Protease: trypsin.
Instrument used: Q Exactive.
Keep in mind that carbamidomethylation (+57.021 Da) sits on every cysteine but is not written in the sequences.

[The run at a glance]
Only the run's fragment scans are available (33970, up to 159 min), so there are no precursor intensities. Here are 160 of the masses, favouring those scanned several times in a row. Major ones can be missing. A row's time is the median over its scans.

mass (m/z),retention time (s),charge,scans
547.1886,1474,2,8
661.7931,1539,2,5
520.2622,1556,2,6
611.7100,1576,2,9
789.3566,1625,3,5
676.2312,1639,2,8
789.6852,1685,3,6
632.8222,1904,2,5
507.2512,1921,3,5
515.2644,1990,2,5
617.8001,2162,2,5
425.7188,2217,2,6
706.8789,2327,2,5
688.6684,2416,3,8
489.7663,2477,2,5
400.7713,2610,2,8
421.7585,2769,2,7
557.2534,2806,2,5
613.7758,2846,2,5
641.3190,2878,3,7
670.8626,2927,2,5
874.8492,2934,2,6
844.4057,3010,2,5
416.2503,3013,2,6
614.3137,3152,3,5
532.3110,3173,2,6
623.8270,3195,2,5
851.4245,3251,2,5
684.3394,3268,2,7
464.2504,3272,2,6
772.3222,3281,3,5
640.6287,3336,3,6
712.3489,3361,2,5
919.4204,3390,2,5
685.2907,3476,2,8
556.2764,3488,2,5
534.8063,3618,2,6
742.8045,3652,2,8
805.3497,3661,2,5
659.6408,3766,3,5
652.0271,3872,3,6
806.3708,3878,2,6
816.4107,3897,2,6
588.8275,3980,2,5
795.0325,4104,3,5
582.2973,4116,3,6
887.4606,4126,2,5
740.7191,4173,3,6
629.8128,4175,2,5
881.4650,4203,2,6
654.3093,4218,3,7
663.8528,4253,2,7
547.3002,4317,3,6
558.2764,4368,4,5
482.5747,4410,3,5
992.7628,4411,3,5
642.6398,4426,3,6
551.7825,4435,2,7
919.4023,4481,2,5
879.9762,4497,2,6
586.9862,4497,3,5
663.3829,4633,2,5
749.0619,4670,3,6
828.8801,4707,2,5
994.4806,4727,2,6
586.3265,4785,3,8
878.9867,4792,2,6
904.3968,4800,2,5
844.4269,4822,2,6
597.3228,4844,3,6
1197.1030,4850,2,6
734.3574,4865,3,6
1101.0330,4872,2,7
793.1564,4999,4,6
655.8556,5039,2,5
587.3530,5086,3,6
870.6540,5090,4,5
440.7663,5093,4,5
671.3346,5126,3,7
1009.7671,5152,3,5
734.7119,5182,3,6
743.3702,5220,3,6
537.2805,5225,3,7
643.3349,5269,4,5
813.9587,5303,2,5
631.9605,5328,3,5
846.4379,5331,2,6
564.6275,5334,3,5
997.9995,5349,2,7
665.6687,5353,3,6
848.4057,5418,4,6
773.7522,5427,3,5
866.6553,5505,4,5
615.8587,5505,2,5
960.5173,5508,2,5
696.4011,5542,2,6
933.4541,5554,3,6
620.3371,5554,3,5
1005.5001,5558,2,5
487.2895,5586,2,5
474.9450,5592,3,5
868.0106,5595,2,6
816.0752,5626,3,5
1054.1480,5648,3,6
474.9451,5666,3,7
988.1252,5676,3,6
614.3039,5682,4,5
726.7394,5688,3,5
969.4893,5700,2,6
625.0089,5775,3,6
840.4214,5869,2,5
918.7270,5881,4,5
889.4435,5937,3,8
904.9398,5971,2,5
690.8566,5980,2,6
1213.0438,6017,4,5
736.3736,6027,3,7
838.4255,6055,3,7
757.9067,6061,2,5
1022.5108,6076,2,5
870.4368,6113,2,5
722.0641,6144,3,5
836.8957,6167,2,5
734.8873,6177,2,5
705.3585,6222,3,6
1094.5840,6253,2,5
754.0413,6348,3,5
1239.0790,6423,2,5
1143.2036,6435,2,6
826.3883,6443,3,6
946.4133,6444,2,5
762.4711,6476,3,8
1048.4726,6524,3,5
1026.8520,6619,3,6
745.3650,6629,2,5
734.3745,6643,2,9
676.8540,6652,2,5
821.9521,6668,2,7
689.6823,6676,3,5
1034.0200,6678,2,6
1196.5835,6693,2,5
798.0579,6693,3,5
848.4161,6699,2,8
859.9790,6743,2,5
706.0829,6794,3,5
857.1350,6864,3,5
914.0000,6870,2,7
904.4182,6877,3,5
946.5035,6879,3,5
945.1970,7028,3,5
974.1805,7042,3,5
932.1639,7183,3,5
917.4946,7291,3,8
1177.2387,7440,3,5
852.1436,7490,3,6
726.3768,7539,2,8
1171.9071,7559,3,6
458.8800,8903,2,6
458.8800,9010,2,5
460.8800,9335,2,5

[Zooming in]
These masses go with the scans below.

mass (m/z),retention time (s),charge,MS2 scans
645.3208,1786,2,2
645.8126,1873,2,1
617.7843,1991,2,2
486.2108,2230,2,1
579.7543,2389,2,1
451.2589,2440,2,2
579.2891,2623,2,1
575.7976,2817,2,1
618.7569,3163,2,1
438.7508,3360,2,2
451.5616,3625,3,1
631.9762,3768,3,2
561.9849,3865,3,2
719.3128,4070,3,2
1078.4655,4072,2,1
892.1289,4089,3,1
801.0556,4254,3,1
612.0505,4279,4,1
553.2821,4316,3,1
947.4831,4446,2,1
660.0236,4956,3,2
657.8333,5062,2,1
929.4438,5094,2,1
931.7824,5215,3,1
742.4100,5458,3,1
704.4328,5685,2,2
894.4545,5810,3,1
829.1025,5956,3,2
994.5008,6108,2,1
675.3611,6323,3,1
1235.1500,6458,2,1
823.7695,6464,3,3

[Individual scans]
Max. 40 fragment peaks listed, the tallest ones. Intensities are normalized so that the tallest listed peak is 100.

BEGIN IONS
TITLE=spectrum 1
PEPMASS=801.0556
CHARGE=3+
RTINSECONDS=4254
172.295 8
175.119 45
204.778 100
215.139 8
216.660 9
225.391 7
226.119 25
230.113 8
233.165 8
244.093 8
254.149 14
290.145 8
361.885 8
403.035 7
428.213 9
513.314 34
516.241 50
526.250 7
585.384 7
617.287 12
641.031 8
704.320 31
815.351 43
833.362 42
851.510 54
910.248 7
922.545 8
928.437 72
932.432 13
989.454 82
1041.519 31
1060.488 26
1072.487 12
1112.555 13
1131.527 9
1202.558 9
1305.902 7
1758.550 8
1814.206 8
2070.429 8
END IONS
Peaks accounted for: [(175.12, "y1+"), (230.11, "internal ASA"), (290.15, "y2+"), (516.24, "y4+"), (617.29, "y5+"), (704.32, "y6+"), (815.35, "b7+"), (833.36, "y7+"), (928.44, "b8+"), (932.43, "y8+"), (989.45, "y9+"), (1041.52, "b9+"), (1060.49, "y10+"), (1112.56, "b10+"), (1131.53, "y11+"), (1202.56, "y12+")]
Candidate: ERAEEEALLASAAAGVESTPEDR
Probability: 99%

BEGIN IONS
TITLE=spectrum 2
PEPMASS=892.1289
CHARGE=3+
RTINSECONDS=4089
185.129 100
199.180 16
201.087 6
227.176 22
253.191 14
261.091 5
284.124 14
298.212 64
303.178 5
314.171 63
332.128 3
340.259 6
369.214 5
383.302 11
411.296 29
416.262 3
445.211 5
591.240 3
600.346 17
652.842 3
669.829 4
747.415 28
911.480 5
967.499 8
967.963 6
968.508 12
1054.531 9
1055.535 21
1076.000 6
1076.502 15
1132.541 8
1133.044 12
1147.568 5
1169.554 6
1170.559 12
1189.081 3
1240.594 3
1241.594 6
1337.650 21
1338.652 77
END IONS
Peaks accounted for: [(185.13, "b2+"), (298.21, "b3+"), (340.26, "internal ILI"), (383.30, "a4+"), (411.30, "b4+"), (416.26, "y4+"), (600.35, "y6+"), (967.96, "y18++"), (1076.00, "y20++"), (1132.54, "y21++"), (1133.04, "y21++ 13C"), (1147.57, "y11+"), (1189.08, "y22++")]
Candidate: IAILITDGEQTTDRGPYTEPSVAAR
Probability: 90%

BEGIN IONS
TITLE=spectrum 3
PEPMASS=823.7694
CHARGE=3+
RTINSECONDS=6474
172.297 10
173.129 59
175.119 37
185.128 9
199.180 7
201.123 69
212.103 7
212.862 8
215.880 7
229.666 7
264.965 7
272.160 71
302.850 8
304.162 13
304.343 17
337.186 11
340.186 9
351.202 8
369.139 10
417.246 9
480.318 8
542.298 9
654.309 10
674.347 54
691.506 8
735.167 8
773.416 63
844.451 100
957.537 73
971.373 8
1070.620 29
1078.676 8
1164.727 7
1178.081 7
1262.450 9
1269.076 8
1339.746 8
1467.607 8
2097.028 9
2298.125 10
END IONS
Peaks accounted for: [(173.13, "a2+"), (175.12, "y1+"), (185.13, "internal IA"), (201.12, "b2+"), (272.16, "b3+"), (304.16, "y2+"), (340.19, "internal PLE"), (417.25, "y3+"), (674.35, "y5+"), (773.42, "y6+"), (844.45, "y7+"), (957.54, "y8+"), (1070.62, "y9+")]
Candidate: SIALTMEGPLEEQLLAVQELER
Probability: 90%

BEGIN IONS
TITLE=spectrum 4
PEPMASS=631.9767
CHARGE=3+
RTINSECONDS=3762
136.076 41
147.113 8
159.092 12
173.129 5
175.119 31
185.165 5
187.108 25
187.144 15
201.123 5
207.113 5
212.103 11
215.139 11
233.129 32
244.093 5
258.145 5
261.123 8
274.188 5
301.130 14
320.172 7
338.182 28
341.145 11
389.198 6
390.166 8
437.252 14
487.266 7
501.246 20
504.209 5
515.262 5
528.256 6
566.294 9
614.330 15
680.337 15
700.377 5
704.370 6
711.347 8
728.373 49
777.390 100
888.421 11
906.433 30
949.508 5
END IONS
Peaks accounted for: [(136.08, "imm Y"), (173.13, "a2+"), (175.12, "y1+"), (201.12, "b2+"), (212.10, "internal NP"), (233.13, "internal PY-CO"), (244.09, "internal NE"), (261.12, "internal PY"), (274.19, "y2+"), (301.13, "internal HY"), (320.17, "b3-H2O+"), (338.18, "b3+"), (341.15, "internal EPN"), (389.20, "y6++"), (390.17, "internal PYE"), (437.25, "y3+"), (501.25, "b4+"), (504.21, "internal NPYE"), (528.26, "internal HYIN"), (566.29, "y4+"), (614.33, "b5+"), (680.34, "y5+"), (700.38, "a6+"), (711.35, "b6-NH3+"), (728.37, "b6+"), (777.39, "y6+"), (888.42, "y7-H2O+"), (906.43, "y7+")]
Candidate: SLHYINPYEPNEYVR
Probability: 99%

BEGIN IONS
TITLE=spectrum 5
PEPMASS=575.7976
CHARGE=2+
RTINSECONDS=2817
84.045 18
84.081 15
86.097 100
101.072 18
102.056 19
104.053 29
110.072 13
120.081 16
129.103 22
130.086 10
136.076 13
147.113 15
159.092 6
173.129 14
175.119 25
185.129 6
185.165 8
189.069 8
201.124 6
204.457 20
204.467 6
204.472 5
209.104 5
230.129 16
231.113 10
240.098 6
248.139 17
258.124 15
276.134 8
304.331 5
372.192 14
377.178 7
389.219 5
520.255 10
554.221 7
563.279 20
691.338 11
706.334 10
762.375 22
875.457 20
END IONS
Peaks accounted for: [(84.05, "imm Q-NH3"), (86.10, "imm L/I"), (101.07, "a1+"), (120.08, "imm F"), (175.12, "y1+"), (185.13, "internal LA"), (248.14, "a2+"), (258.12, "b2-H2O+"), (276.13, "b2+"), (372.19, "b3-NH3+"), (377.18, "y3+"), (389.22, "b3+"), (563.28, "y5+"), (691.34, "y6+"), (762.38, "y7+"), (875.46, "y8+")]
Candidate: QFLAQSVSDR
Probability: 99%

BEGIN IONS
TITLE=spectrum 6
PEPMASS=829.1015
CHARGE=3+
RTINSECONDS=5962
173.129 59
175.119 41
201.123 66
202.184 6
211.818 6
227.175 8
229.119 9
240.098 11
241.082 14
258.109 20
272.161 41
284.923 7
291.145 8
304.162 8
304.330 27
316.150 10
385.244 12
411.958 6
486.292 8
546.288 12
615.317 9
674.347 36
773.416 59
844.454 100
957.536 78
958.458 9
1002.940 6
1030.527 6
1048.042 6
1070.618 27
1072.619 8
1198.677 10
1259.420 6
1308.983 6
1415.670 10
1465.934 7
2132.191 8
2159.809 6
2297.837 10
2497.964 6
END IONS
Against scan 3, the neutral mass is about 16.00 Da heavier. The peaks in common include that scan's b3+, y1+, y2+, y5+, y6+, y7+, y8+ and y9+.
Peaks accounted for: [(173.13, "a2+"), (175.12, "y1+"), (201.12, "b2+"), (227.18, "internal LL"), (240.10, "internal EQ-H2O"), (258.11, "internal EQ"), (272.16, "b3+"), (304.16, "y2+"), (385.24, "b4+"), (486.29, "b5+"), (546.29, "y4+"), (615.32, "b6-H2O+"), (674.35, "y5+"), (773.42, "y6+"), (844.45, "y7+"), (957.54, "y8+"), (1070.62, "y9+"), (1198.68, "y10+"), (1415.67, "b13+")]
Candidate: SIALTM[Oxidation]EGPLEEQLLAVQELER
Probability: 99%

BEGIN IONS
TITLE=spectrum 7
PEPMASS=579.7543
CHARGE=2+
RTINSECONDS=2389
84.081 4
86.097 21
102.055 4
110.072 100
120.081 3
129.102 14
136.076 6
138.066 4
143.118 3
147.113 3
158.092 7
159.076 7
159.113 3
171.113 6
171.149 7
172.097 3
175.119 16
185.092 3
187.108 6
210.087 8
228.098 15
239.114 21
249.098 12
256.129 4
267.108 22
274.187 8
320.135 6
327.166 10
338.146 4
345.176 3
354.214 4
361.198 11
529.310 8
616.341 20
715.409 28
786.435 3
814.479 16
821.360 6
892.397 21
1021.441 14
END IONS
Peaks accounted for: [(102.06, "imm E"), (110.07, "imm H"), (158.09, "y1-NH3+"), (175.12, "y1+"), (239.11, "a2+"), (249.10, "b2-H2O+"), (267.11, "b2+"), (320.14, "b3-H2O+"), (338.15, "b3+"), (361.20, "y2+"), (821.36, "y6+"), (892.40, "y7+"), (1021.44, "y8+")]
Candidate: HEAAMEEWR
Probability: 99%
Probable co-eluting peptide: ASSVVVSGTPVR (2+), giving b2+ 159.08, y2+ 274.19, b4+ 345.18, y5+ 529.31, y6+ 616.34, y7+ 715.41, y8+ 814.48

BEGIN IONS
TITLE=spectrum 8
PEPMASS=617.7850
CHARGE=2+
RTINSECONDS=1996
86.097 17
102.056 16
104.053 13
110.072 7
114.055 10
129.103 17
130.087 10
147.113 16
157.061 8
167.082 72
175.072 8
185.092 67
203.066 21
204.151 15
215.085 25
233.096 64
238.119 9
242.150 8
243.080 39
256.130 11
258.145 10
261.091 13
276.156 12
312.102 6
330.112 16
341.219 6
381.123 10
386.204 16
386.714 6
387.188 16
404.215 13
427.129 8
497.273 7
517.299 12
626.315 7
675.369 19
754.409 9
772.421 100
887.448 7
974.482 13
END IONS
Peaks accounted for: [(86.10, "imm L/I"), (102.06, "a1+"), (104.05, "imm M"), (129.10, "y1-H2O+"), (130.09, "y1-NH3+"), (147.11, "y1+"), (175.07, "internal SD-CO"), (203.07, "internal SD"), (233.10, "a2+"), (238.12, "internal PGT-H2O"), (242.15, "internal IQ"), (243.08, "b2-H2O+"), (256.13, "internal PGT"), (258.15, "y2-H2O+"), (261.09, "b2+"), (276.16, "y2+"), (330.11, "b3-H2O+"), (386.20, "y3-H2O+"), (386.71, "y7++"), (387.19, "y3-NH3+"), (404.22, "y3+"), (497.27, "internal PGTIQ"), (517.30, "y4+"), (626.32, "internal PGTIQE"), (675.37, "y6+"), (754.41, "y7-H2O+"), (772.42, "y7+"), (887.45, "y8+"), (974.48, "y9+")]
Candidate: EMSDPGTIQEK
Probability: 99%

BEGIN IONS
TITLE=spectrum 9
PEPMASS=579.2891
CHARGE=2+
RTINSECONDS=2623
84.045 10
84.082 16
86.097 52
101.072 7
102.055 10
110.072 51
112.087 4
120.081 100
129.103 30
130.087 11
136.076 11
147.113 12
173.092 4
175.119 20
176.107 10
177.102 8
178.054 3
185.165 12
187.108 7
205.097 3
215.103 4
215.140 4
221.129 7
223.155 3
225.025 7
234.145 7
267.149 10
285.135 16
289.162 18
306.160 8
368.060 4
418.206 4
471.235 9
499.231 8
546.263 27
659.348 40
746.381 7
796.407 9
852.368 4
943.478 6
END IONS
Peaks accounted for: [(84.05, "imm E-H2O"), (86.10, "imm L/I"), (101.07, "imm Q"), (102.06, "imm E"), (110.07, "imm H"), (112.09, "imm R-NH3"), (120.08, "imm F"), (175.12, "y1+"), (187.11, "a2+"), (215.10, "b2+"), (285.14, "internal FH"), (289.16, "y2+"), (418.21, "y3+"), (471.24, "a4+"), (499.23, "b4+"), (546.26, "y4+"), (659.35, "y5+"), (796.41, "y6+"), (943.48, "y7+")]
Candidate: VDFHIQENR
Probability: 99%

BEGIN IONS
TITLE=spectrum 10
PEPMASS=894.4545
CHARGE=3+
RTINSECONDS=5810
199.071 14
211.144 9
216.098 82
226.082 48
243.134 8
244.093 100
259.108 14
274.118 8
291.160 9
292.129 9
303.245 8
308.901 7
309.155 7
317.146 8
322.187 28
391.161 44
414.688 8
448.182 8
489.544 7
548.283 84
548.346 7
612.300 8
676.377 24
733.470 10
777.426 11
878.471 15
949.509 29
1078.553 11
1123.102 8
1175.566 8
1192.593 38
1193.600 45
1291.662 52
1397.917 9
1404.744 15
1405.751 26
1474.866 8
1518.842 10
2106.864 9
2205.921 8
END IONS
Peaks accounted for: [(216.10, "a2+"), (226.08, "b2-H2O+"), (243.13, "internal EL"), (244.09, "b2+"), (274.12, "internal FGS-H2O"), (292.13, "internal FGS"), (317.15, "internal STQ"), (322.19, "y2+"), (391.16, "b3+"), (448.18, "b4+"), (548.28, "y4+"), (676.38, "y5+"), (777.43, "y6+"), (878.47, "y7+"), (949.51, "y8+"), (1078.55, "y9+"), (1175.57, "y10-NH3+"), (1192.59, "y10+"), (1193.60, "y10+ 13C"), (1291.66, "y11+"), (1404.74, "y12+"), (1405.75, "y12+ 13C")]
Candidate: NEFGSLSTQAELLVNEATTKPEFR
Probability: 99%

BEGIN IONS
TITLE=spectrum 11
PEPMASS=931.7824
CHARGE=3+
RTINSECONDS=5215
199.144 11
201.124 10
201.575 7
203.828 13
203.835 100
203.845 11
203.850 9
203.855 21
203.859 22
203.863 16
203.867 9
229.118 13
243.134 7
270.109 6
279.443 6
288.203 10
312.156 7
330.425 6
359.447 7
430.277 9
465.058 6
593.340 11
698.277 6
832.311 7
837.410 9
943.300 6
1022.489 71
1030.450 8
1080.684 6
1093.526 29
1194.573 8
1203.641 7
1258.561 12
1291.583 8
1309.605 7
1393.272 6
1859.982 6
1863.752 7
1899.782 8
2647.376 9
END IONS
Peaks accounted for: [(199.14, "b2+"), (288.20, "y2+"), (430.28, "y4+"), (593.34, "y5+"), (837.41, "y7+"), (1022.49, "y9+"), (1030.45, "b9+"), (1093.53, "y10+"), (1194.57, "y11+"), (1258.56, "b11+"), (1291.58, "y12-H2O+"), (1309.61, "y12+")]
Candidate: VVLDGEECQIDILDTAGQEDYAAIR
Probability: 90%

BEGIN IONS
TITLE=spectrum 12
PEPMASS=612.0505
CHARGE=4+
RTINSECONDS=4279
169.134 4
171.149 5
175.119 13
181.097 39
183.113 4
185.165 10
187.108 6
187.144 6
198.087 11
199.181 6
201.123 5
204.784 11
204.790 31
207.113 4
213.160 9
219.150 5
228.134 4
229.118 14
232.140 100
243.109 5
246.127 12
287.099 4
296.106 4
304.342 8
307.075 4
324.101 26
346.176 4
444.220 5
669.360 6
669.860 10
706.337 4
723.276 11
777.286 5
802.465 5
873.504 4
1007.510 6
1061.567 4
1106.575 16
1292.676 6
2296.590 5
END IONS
Peaks accounted for: [(175.12, "y1+"), (232.14, "y2+"), (243.11, "internal NGA"), (287.10, "internal DNG"), (296.11, "a2+"), (324.10, "b2+"), (444.22, "y4+"), (669.36, "y12++"), (723.28, "b6+"), (777.29, "b7-NH3+")]
Candidate: YCLDNGAQSVVLMSHLGRPDGR
Probability: 90%

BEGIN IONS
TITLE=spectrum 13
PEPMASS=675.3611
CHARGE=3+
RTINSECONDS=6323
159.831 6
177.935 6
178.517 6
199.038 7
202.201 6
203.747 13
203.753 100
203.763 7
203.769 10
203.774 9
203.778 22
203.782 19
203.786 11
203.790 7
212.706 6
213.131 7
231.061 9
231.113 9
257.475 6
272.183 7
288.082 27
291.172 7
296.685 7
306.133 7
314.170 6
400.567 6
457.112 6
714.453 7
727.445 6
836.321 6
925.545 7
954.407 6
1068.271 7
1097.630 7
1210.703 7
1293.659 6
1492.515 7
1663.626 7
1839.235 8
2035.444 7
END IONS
Peaks accounted for: [(231.06, "b2+"), (288.08, "b3+"), (925.55, "y9+"), (1097.63, "y11+"), (1210.70, "y12+")]
Candidate: DDGALAEAAITALHSSIGALK
Probability: 90%

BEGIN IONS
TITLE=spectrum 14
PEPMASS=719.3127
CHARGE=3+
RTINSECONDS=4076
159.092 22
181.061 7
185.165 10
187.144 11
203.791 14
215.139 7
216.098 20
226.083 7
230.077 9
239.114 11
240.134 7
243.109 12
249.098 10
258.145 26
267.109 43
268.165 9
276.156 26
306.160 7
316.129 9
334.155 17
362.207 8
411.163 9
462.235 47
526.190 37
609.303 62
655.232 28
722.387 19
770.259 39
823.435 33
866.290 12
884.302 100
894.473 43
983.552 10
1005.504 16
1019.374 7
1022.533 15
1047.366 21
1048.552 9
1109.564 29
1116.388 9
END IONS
Peaks accounted for: [(159.09, "imm W"), (187.14, "internal TI-CO"), (215.14, "internal TI"), (216.10, "internal SQ"), (230.08, "internal DN"), (239.11, "a2+"), (249.10, "b2-H2O+"), (258.15, "y2-H2O+"), (267.11, "b2+"), (276.16, "y2+"), (306.16, "internal FW-CO"), (316.13, "internal WE"), (334.16, "internal FW"), (362.21, "internal TIF"), (411.16, "b4+"), (462.24, "y3+"), (526.19, "b5+"), (609.30, "y4+"), (655.23, "b6+"), (722.39, "y5+"), (770.26, "b7+"), (823.44, "y6+"), (866.29, "b8-H2O+"), (884.30, "b8+"), (894.47, "y7+"), (1005.50, "y8-NH3+"), (1019.37, "a9+"), (1022.53, "y8+"), (1047.37, "b9+"), (1109.56, "y9+"), (1116.39, "b10-H2O+")]
Candidate: HESGDEDNYSQATIFWEK
Probability: 99%

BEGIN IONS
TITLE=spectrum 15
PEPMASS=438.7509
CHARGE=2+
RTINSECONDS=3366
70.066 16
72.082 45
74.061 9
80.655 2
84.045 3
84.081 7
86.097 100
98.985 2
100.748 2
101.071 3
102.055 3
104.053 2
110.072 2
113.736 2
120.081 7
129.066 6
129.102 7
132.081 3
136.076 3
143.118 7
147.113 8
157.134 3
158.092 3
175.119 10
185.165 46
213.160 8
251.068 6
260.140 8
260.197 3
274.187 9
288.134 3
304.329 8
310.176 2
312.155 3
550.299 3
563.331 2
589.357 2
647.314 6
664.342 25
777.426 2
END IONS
Peaks accounted for: [(72.08, "imm V"), (84.05, "imm E-H2O"), (86.10, "imm L/I"), (102.06, "imm E"), (120.08, "imm F"), (158.09, "y1-NH3+"), (175.12, "y1+"), (185.17, "a2+"), (213.16, "b2+"), (274.19, "y2+"), (310.18, "b3-NH3+"), (550.30, "y4+"), (647.31, "y5-NH3+"), (664.34, "y5+"), (777.43, "y6+")]
Candidate: VINFEVR
Probability: 95%

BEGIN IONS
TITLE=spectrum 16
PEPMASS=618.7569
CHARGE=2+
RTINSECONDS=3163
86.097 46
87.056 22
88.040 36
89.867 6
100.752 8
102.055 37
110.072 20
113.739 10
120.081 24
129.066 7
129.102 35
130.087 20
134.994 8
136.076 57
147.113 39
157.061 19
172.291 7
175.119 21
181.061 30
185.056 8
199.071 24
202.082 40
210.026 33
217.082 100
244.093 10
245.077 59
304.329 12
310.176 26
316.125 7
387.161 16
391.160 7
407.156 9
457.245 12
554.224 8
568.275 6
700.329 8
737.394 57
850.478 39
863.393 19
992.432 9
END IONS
Peaks accounted for: [(87.06, "imm N"), (88.04, "a1+"), (102.06, "imm E"), (120.08, "imm F"), (129.10, "y1-H2O+"), (130.09, "y1-NH3+"), (136.08, "imm Y"), (147.11, "y1+"), (217.08, "a2+"), (244.09, "internal NE"), (245.08, "b2+"), (310.18, "y2+"), (391.16, "internal NEF"), (407.16, "internal EYN"), (457.25, "y3+"), (554.22, "internal YNEF"), (568.28, "y4-H2O+"), (700.33, "y5+"), (863.39, "y6+"), (992.43, "y7+")]
Candidate: DEEYNEFYK
Probability: 99%

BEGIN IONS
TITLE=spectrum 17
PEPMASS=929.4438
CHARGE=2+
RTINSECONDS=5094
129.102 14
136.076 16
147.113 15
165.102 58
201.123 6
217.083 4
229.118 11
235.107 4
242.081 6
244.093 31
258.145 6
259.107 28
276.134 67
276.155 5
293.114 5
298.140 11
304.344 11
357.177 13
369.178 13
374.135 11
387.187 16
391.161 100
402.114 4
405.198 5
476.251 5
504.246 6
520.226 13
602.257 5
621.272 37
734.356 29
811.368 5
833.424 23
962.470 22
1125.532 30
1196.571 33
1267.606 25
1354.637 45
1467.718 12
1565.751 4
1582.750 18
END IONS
Peaks accounted for: [(129.10, "y1-H2O+"), (136.08, "imm Y"), (147.11, "y1+"), (201.12, "internal LS"), (217.08, "internal TD"), (229.12, "internal DL"), (235.11, "internal AY"), (244.09, "internal QD"), (258.15, "y2-H2O+"), (259.11, "b2-NH3+"), (276.13, "b2+"), (276.16, "y2+"), (293.11, "internal YE"), (357.18, "internal QDL"), (374.14, "b3-NH3+"), (387.19, "y3-H2O+"), (391.16, "b3+"), (405.20, "y3+"), (476.25, "a4+"), (504.25, "b4+"), (520.23, "y4+"), (621.27, "y5+"), (734.36, "y6+"), (833.42, "y7+"), (962.47, "y8+"), (1125.53, "y9+"), (1196.57, "y10+"), (1267.61, "y11+"), (1354.64, "y12+"), (1467.72, "y13+")]
Candidate: FQDLSAAYEVLTDEEK
Probability: 99%

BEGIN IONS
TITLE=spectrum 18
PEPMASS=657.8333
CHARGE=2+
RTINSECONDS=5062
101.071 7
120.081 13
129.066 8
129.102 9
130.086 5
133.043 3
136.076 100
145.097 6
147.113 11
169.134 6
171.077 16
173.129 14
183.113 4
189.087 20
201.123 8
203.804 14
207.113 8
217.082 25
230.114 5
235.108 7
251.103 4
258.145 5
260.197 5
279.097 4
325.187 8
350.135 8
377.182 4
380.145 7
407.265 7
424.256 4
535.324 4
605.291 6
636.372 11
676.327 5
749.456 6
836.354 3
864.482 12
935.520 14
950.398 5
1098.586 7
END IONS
Peaks accounted for: [(101.07, "imm Q"), (120.08, "imm F"), (129.10, "y1-H2O+"), (130.09, "y1-NH3+"), (136.08, "imm Y"), (147.11, "y1+"), (189.09, "a2+"), (207.11, "internal YA-CO"), (217.08, "b2+"), (230.11, "internal TQ"), (235.11, "internal YA"), (251.10, "internal DY-CO"), (260.20, "y2+"), (279.10, "internal DY"), (350.14, "internal DYA"), (377.18, "internal TQF"), (380.15, "b3+"), (407.27, "y3+"), (535.32, "y4+"), (636.37, "y5+"), (749.46, "y6+"), (864.48, "y7+"), (935.52, "y8+"), (1098.59, "y9+")]
Candidate: TDYADITQFLK
Probability: 99%
Probable co-eluting peptide: ISLGLPVGAVINCADNTGAK (3+), giving b2+ 201.12, y6+ 605.29, y7+ 676.33, y8+ 836.35, y9+ 950.40

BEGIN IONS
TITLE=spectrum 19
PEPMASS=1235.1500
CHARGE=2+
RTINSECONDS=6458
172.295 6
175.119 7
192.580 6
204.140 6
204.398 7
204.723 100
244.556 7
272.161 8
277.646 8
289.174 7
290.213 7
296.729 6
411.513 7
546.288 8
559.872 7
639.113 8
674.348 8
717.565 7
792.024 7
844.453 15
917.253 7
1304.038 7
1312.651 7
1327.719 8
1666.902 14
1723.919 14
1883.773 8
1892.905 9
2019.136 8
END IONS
The same neutral mass as scan 3, at another charge and at about the same time. Shared peaks include that scan's b3+, y1+, y5+ and y7+.
Peaks accounted for: [(175.12, "y1+"), (272.16, "b3+"), (546.29, "y4+"), (674.35, "y5+"), (844.45, "y7+"), (1327.72, "y11+"), (1666.90, "y14+"), (1723.92, "y15+")]
Candidate: SIALTMEGPLEEQLLAVQELER
Probability: 90%

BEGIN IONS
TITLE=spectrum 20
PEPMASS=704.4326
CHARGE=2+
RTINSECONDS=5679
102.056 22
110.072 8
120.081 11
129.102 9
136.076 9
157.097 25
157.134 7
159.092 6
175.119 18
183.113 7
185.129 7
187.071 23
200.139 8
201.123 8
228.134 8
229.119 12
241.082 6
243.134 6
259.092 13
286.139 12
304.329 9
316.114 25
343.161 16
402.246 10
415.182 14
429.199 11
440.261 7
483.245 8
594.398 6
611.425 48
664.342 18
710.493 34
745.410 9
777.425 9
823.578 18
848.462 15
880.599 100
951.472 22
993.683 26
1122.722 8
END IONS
Peaks accounted for: [(102.06, "imm E"), (129.10, "a2+"), (157.10, "b2+"), (175.12, "y1+"), (187.07, "internal GE"), (241.08, "internal EE-H2O"), (243.13, "internal EL"), (259.09, "internal EE"), (286.14, "b3+"), (316.11, "internal GEE"), (415.18, "b4+"), (429.20, "internal GEEL"), (594.40, "y5-NH3+"), (611.43, "y5+"), (710.49, "y6+"), (823.58, "y7+"), (880.60, "y8+"), (993.68, "y9+"), (1122.72, "y10+")]
Candidate: VGEELGIVPLIIR
Probability: 99%

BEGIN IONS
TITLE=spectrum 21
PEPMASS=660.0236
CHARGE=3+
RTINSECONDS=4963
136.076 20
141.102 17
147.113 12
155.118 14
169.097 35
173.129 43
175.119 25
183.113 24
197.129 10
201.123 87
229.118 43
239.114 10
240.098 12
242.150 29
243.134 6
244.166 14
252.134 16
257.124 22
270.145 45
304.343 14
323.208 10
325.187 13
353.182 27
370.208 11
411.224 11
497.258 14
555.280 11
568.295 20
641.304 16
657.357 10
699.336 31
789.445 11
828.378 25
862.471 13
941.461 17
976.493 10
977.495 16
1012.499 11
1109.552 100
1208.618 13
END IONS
Peaks accounted for: [(141.10, "internal PA-CO"), (169.10, "internal PA"), (173.13, "a2+"), (175.12, "y1+"), (183.11, "b2-H2O+"), (197.13, "internal VP"), (201.12, "b2+"), (242.15, "internal IQ"), (243.13, "internal LE"), (257.12, "internal QQ"), (270.15, "b3-H2O+"), (370.21, "internal IQQ"), (411.22, "internal PALE"), (497.26, "y4+"), (555.28, "y10++"), (568.30, "y5+"), (657.36, "b6+"), (699.34, "y6+"), (828.38, "y7+"), (941.46, "y8+"), (1012.50, "y9+"), (1109.55, "y10+"), (1208.62, "y11+")]
Candidate: ISSIQQIVPALEMANAHR
Probability: 99%

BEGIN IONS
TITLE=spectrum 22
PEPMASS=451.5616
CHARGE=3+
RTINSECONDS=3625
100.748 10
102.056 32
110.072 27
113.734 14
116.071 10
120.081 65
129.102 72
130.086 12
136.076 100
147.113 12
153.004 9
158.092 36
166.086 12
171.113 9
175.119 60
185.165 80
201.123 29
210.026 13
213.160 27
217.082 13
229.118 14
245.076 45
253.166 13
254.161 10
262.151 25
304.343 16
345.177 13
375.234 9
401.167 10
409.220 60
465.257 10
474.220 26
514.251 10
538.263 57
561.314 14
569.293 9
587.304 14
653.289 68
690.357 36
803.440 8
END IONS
Peaks accounted for: [(102.06, "imm E"), (120.08, "imm F"), (158.09, "y1-NH3+"), (175.12, "y1+"), (262.15, "y2+"), (345.18, "b3+"), (409.22, "y3+"), (474.22, "b4+"), (538.26, "y4+"), (569.29, "b5-H2O+"), (587.30, "b5+"), (653.29, "y5+")]
Candidate: TKDEILDEFSR
Probability: 99%

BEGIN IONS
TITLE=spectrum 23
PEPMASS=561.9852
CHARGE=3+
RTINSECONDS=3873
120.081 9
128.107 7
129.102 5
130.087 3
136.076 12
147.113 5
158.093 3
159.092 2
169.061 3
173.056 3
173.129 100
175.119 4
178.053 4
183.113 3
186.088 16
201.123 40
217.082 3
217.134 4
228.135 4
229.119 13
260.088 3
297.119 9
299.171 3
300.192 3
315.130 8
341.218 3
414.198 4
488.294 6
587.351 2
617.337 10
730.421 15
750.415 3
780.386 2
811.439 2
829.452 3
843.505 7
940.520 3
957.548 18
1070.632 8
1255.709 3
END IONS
Peaks accounted for: [(129.10, "y1-H2O+"), (130.09, "y1-NH3+"), (147.11, "y1+"), (158.09, "internal GQ-CO"), (173.13, "a2+"), (183.11, "b2-H2O+"), (186.09, "internal GQ"), (201.12, "b2+"), (228.14, "internal IN"), (229.12, "internal VE"), (297.12, "internal EGQ-H2O"), (299.17, "internal GQI"), (300.19, "b3+"), (315.13, "internal EGQ"), (341.22, "internal INL"), (414.20, "internal VEGQ"), (488.29, "y4+"), (617.34, "y5+"), (730.42, "y6+"), (843.51, "y7+"), (940.52, "y8-NH3+"), (957.55, "y8+"), (1070.63, "y9+"), (1255.71, "y11+")]
Candidate: SIVEGQINLLEANRK
Probability: 99%

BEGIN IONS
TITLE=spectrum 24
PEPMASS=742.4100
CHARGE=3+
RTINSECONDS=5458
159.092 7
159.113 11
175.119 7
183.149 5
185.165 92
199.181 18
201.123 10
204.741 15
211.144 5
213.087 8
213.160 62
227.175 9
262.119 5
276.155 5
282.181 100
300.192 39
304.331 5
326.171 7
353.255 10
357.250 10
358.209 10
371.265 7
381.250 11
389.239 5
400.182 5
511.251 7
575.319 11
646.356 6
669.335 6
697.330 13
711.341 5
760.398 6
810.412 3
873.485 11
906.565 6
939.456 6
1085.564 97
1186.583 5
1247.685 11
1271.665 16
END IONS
Peaks accounted for: [(199.18, "a2+"), (227.18, "b2+"), (300.19, "y5++"), (357.25, "y3+"), (906.57, "y8+"), (1247.69, "y11+")]
Candidate: ILTFNFNKPDEPPIELPLK
Probability: 35%
Probable co-eluting peptide: VLSVPDINAWIEK (2+), giving b2+ 213.16, y2+ 276.16, y3+ 389.24, y4+ 575.32, y5+ 646.36, y6+ 760.40, y7+ 873.49, y9+ 1085.56, y11+ 1271.67

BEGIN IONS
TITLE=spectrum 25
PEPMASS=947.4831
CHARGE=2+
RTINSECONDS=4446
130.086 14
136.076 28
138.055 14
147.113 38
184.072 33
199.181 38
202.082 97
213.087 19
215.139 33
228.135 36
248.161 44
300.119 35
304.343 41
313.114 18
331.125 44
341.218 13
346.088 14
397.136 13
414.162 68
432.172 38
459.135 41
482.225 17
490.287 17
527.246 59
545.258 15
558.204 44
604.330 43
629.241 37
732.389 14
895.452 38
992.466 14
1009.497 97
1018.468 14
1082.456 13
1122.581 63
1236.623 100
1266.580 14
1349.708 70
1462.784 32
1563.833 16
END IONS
Peaks accounted for: [(130.09, "y1-NH3+"), (136.08, "imm Y"), (147.11, "y1+"), (184.07, "b2-H2O+"), (202.08, "b2+"), (215.14, "internal TL"), (228.14, "internal LN"), (248.16, "y2+"), (313.11, "b3-H2O+"), (331.13, "b3+"), (341.22, "internal LLN"), (414.16, "b4-H2O+"), (432.17, "b4+"), (490.29, "y4+"), (527.25, "b5-H2O+"), (545.26, "b5+"), (604.33, "y5+"), (732.39, "y6+"), (895.45, "y7+"), (992.47, "y8-NH3+"), (1009.50, "y8+"), (1122.58, "y9+"), (1236.62, "y10+"), (1349.71, "y11+"), (1462.78, "y12+"), (1563.83, "y13+")]
Candidate: NSETLLNINYQNELTK
Probability: 99%

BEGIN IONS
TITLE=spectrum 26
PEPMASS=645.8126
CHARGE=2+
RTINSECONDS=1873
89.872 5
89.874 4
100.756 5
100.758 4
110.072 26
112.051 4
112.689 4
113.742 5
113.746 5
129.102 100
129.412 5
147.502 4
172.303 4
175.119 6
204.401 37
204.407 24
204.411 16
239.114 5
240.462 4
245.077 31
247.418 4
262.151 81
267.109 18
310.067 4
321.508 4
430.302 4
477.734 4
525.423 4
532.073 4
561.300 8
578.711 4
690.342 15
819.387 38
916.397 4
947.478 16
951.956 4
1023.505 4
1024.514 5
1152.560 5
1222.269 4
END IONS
Peaks accounted for: [(175.12, "y1+"), (245.08, "b2+"), (262.15, "y2+"), (561.30, "y5+"), (690.34, "y6+"), (819.39, "y7+"), (947.48, "y8+")]
Candidate: EDVKEEAIN[Deamidated]SR
Probability: 98%

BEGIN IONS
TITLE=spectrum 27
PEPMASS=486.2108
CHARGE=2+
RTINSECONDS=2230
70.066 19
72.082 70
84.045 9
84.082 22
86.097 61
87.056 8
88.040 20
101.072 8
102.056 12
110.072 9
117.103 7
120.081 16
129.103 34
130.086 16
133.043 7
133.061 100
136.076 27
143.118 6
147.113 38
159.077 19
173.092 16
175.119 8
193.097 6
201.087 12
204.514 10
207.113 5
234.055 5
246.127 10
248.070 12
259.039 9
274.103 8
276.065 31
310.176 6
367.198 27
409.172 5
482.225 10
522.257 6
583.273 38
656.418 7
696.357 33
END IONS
Peaks accounted for: [(84.08, "imm K-NH3"), (86.10, "imm L/I"), (88.04, "a1+"), (129.10, "y1-H2O+"), (130.09, "y1-NH3+"), (133.04, "imm C(cam)"), (136.08, "imm Y"), (147.11, "y1+"), (248.07, "a2+"), (274.10, "internal TDG"), (276.07, "b2+"), (310.18, "y2+"), (367.20, "y3+"), (482.23, "y4+"), (583.27, "y5+"), (696.36, "y6+")]
Candidate: DCLTDGYK
Probability: 99%

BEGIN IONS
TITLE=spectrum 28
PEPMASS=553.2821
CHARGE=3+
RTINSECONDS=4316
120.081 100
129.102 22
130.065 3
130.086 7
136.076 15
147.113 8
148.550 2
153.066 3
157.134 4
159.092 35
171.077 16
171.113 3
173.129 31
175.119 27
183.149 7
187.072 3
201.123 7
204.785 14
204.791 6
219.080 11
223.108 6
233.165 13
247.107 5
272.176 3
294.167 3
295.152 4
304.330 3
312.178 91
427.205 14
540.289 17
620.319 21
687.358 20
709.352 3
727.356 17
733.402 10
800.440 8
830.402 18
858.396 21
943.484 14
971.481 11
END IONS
Peaks accounted for: [(120.08, "imm F"), (175.12, "y1+"), (219.08, "a2+"), (294.17, "y2-H2O+"), (295.15, "y2-NH3+"), (312.18, "y2+"), (427.21, "y3+"), (540.29, "y4+"), (687.36, "y5+"), (709.35, "b7-H2O+"), (727.36, "b7+"), (800.44, "y6+"), (830.40, "a8+"), (858.40, "b8+"), (943.48, "a9+"), (971.48, "b9+")]
Candidate: DMLRPGGMLFIDHR
Probability: 99%

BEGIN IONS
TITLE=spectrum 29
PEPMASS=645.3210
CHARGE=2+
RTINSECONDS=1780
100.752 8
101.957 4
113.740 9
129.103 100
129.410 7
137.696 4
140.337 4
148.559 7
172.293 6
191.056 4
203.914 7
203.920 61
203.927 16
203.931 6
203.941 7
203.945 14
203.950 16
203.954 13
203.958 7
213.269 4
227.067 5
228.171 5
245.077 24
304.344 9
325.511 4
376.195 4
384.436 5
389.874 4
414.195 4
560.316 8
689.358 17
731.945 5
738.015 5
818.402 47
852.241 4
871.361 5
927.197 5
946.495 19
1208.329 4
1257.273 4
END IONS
Relative to scan 26, the neutral mass is about 0.98 Da lighter. Recurring here: that scan's b2+. Moved by the same mass: scan 26's y5+ to 560.32, y6+ to 689.36, y7+ to 818.40, y8+ to 946.50.
Peaks accounted for: [(227.07, "b2-H2O+"), (245.08, "b2+"), (376.20, "y3+"), (560.32, "y5+"), (689.36, "y6+"), (818.40, "y7+"), (946.50, "y8+")]
Candidate: EDVKEEAINSR
Probability: 99%

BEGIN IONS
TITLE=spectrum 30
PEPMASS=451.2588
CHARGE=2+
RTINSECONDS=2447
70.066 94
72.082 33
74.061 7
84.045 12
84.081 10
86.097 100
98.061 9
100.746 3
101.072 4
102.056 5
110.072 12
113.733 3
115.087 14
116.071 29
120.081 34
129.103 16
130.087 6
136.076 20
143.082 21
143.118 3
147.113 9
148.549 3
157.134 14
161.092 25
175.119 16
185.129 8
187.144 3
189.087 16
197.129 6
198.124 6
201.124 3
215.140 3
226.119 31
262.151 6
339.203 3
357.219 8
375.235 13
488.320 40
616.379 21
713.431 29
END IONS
Peaks accounted for: [(70.07, "imm P"), (74.06, "imm T"), (84.05, "imm Q-NH3"), (86.10, "imm L/I"), (101.07, "imm Q"), (161.09, "a2+"), (175.12, "y1+"), (189.09, "b2+"), (198.12, "internal PQ-CO"), (201.12, "internal LS"), (226.12, "internal PQ"), (262.15, "y2+"), (339.20, "internal PQI"), (357.22, "y6++"), (375.24, "y3+"), (488.32, "y4+"), (616.38, "y5+"), (713.43, "y6+")]
Candidate: STPQILSR
Probability: 99%

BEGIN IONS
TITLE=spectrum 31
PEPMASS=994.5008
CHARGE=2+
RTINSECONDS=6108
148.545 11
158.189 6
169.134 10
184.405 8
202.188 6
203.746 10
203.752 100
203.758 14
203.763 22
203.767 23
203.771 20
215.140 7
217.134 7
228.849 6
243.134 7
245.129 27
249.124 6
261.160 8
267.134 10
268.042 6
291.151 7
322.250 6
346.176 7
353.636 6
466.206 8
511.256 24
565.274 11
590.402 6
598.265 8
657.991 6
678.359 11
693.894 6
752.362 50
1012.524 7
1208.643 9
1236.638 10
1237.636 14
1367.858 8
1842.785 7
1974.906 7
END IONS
Peaks accounted for: [(249.12, "y2-H2O+"), (267.13, "y2+"), (346.18, "internal PFT"), (466.21, "b4+"), (511.26, "y4+"), (565.27, "b5+"), (678.36, "b6+"), (752.36, "y7+"), (1208.64, "a12+"), (1236.64, "b12+"), (1237.64, "b12+ 13C")]
Candidate: HNVDVLFGGTPVPGSPFTF
Probability: 90%

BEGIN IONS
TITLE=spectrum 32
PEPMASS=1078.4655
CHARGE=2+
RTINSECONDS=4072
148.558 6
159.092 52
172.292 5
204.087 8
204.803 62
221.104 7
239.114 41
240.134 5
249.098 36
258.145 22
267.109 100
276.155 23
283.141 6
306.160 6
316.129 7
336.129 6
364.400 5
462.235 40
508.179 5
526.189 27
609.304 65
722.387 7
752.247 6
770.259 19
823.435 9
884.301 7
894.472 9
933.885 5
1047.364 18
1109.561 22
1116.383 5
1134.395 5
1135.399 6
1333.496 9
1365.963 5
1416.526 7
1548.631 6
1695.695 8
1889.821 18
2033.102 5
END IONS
Same neutral mass as scan 14, in a different charge state and at about the same time. Recurring here: scan 14's b9+, y2+, y3+, y4+, y5+, y6+, y7+ and y9+.
Peaks accounted for: [(159.09, "imm W"), (239.11, "a2+"), (249.10, "b2-H2O+"), (258.15, "y2-H2O+"), (267.11, "b2+"), (276.16, "y2+"), (316.13, "internal WE"), (336.13, "b3-H2O+"), (462.24, "y3+"), (508.18, "b5-H2O+"), (526.19, "b5+"), (609.30, "y4+"), (722.39, "y5+"), (752.25, "b7-H2O+"), (770.26, "b7+"), (823.44, "y6+"), (884.30, "b8+"), (894.47, "y7+"), (1047.36, "b9+"), (1109.56, "y9+"), (1116.38, "b10-H2O+"), (1134.40, "b10+"), (1135.40, "b10+ 13C"), (1333.50, "b12+"), (1416.53, "b13-H2O+"), (1889.82, "y16+")]
Candidate: HESGDEDNYSQATIFWEK
Probability: 99%

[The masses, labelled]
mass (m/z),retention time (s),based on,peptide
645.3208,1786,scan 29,EDVKEEAINSR
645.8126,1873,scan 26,EDVKEEAIN[Deamidated]SR
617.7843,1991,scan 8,EMSDPGTIQEK
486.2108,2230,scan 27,DCLTDGYK
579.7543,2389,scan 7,HEAAMEEWR
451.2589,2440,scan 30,STPQILSR
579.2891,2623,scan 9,VDFHIQENR
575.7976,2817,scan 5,QFLAQSVSDR
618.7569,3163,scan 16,DEEYNEFYK
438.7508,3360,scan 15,VINFEVR
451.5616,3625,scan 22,TKDEILDEFSR
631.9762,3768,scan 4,SLHYINPYEPNEYVR
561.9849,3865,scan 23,SIVEGQINLLEANRK
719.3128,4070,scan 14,HESGDEDNYSQATIFWEK
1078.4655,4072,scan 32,HESGDEDNYSQATIFWEK
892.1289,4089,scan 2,IAILITDGEQTTDRGPYTEPSVAAR
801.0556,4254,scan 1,ERAEEEALLASAAAGVESTPEDR
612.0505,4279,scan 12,YCLDNGAQSVVLMSHLGRPDGR
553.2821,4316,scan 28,DMLRPGGMLFIDHR
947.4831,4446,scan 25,NSETLLNINYQNELTK
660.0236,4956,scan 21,ISSIQQIVPALEMANAHR
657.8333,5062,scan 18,TDYADITQFLK
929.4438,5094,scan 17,FQDLSAAYEVLTDEEK
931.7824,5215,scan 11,VVLDGEECQIDILDTAGQEDYAAIR
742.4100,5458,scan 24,ILTFNFNKPDEPPIELPLK (only a guess)
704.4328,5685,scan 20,VGEELGIVPLIIR
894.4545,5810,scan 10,NEFGSLSTQAELLVNEATTKPEFR
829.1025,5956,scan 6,SIALTM[Oxidation]EGPLEEQLLAVQELER
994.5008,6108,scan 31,HNVDVLFGGTPVPGSPFTF
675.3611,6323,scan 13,DDGALAEAAITALHSSIGALK
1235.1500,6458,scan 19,SIALTMEGPLEEQLLAVQELER
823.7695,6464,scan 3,SIALTMEGPLEEQLLAVQELER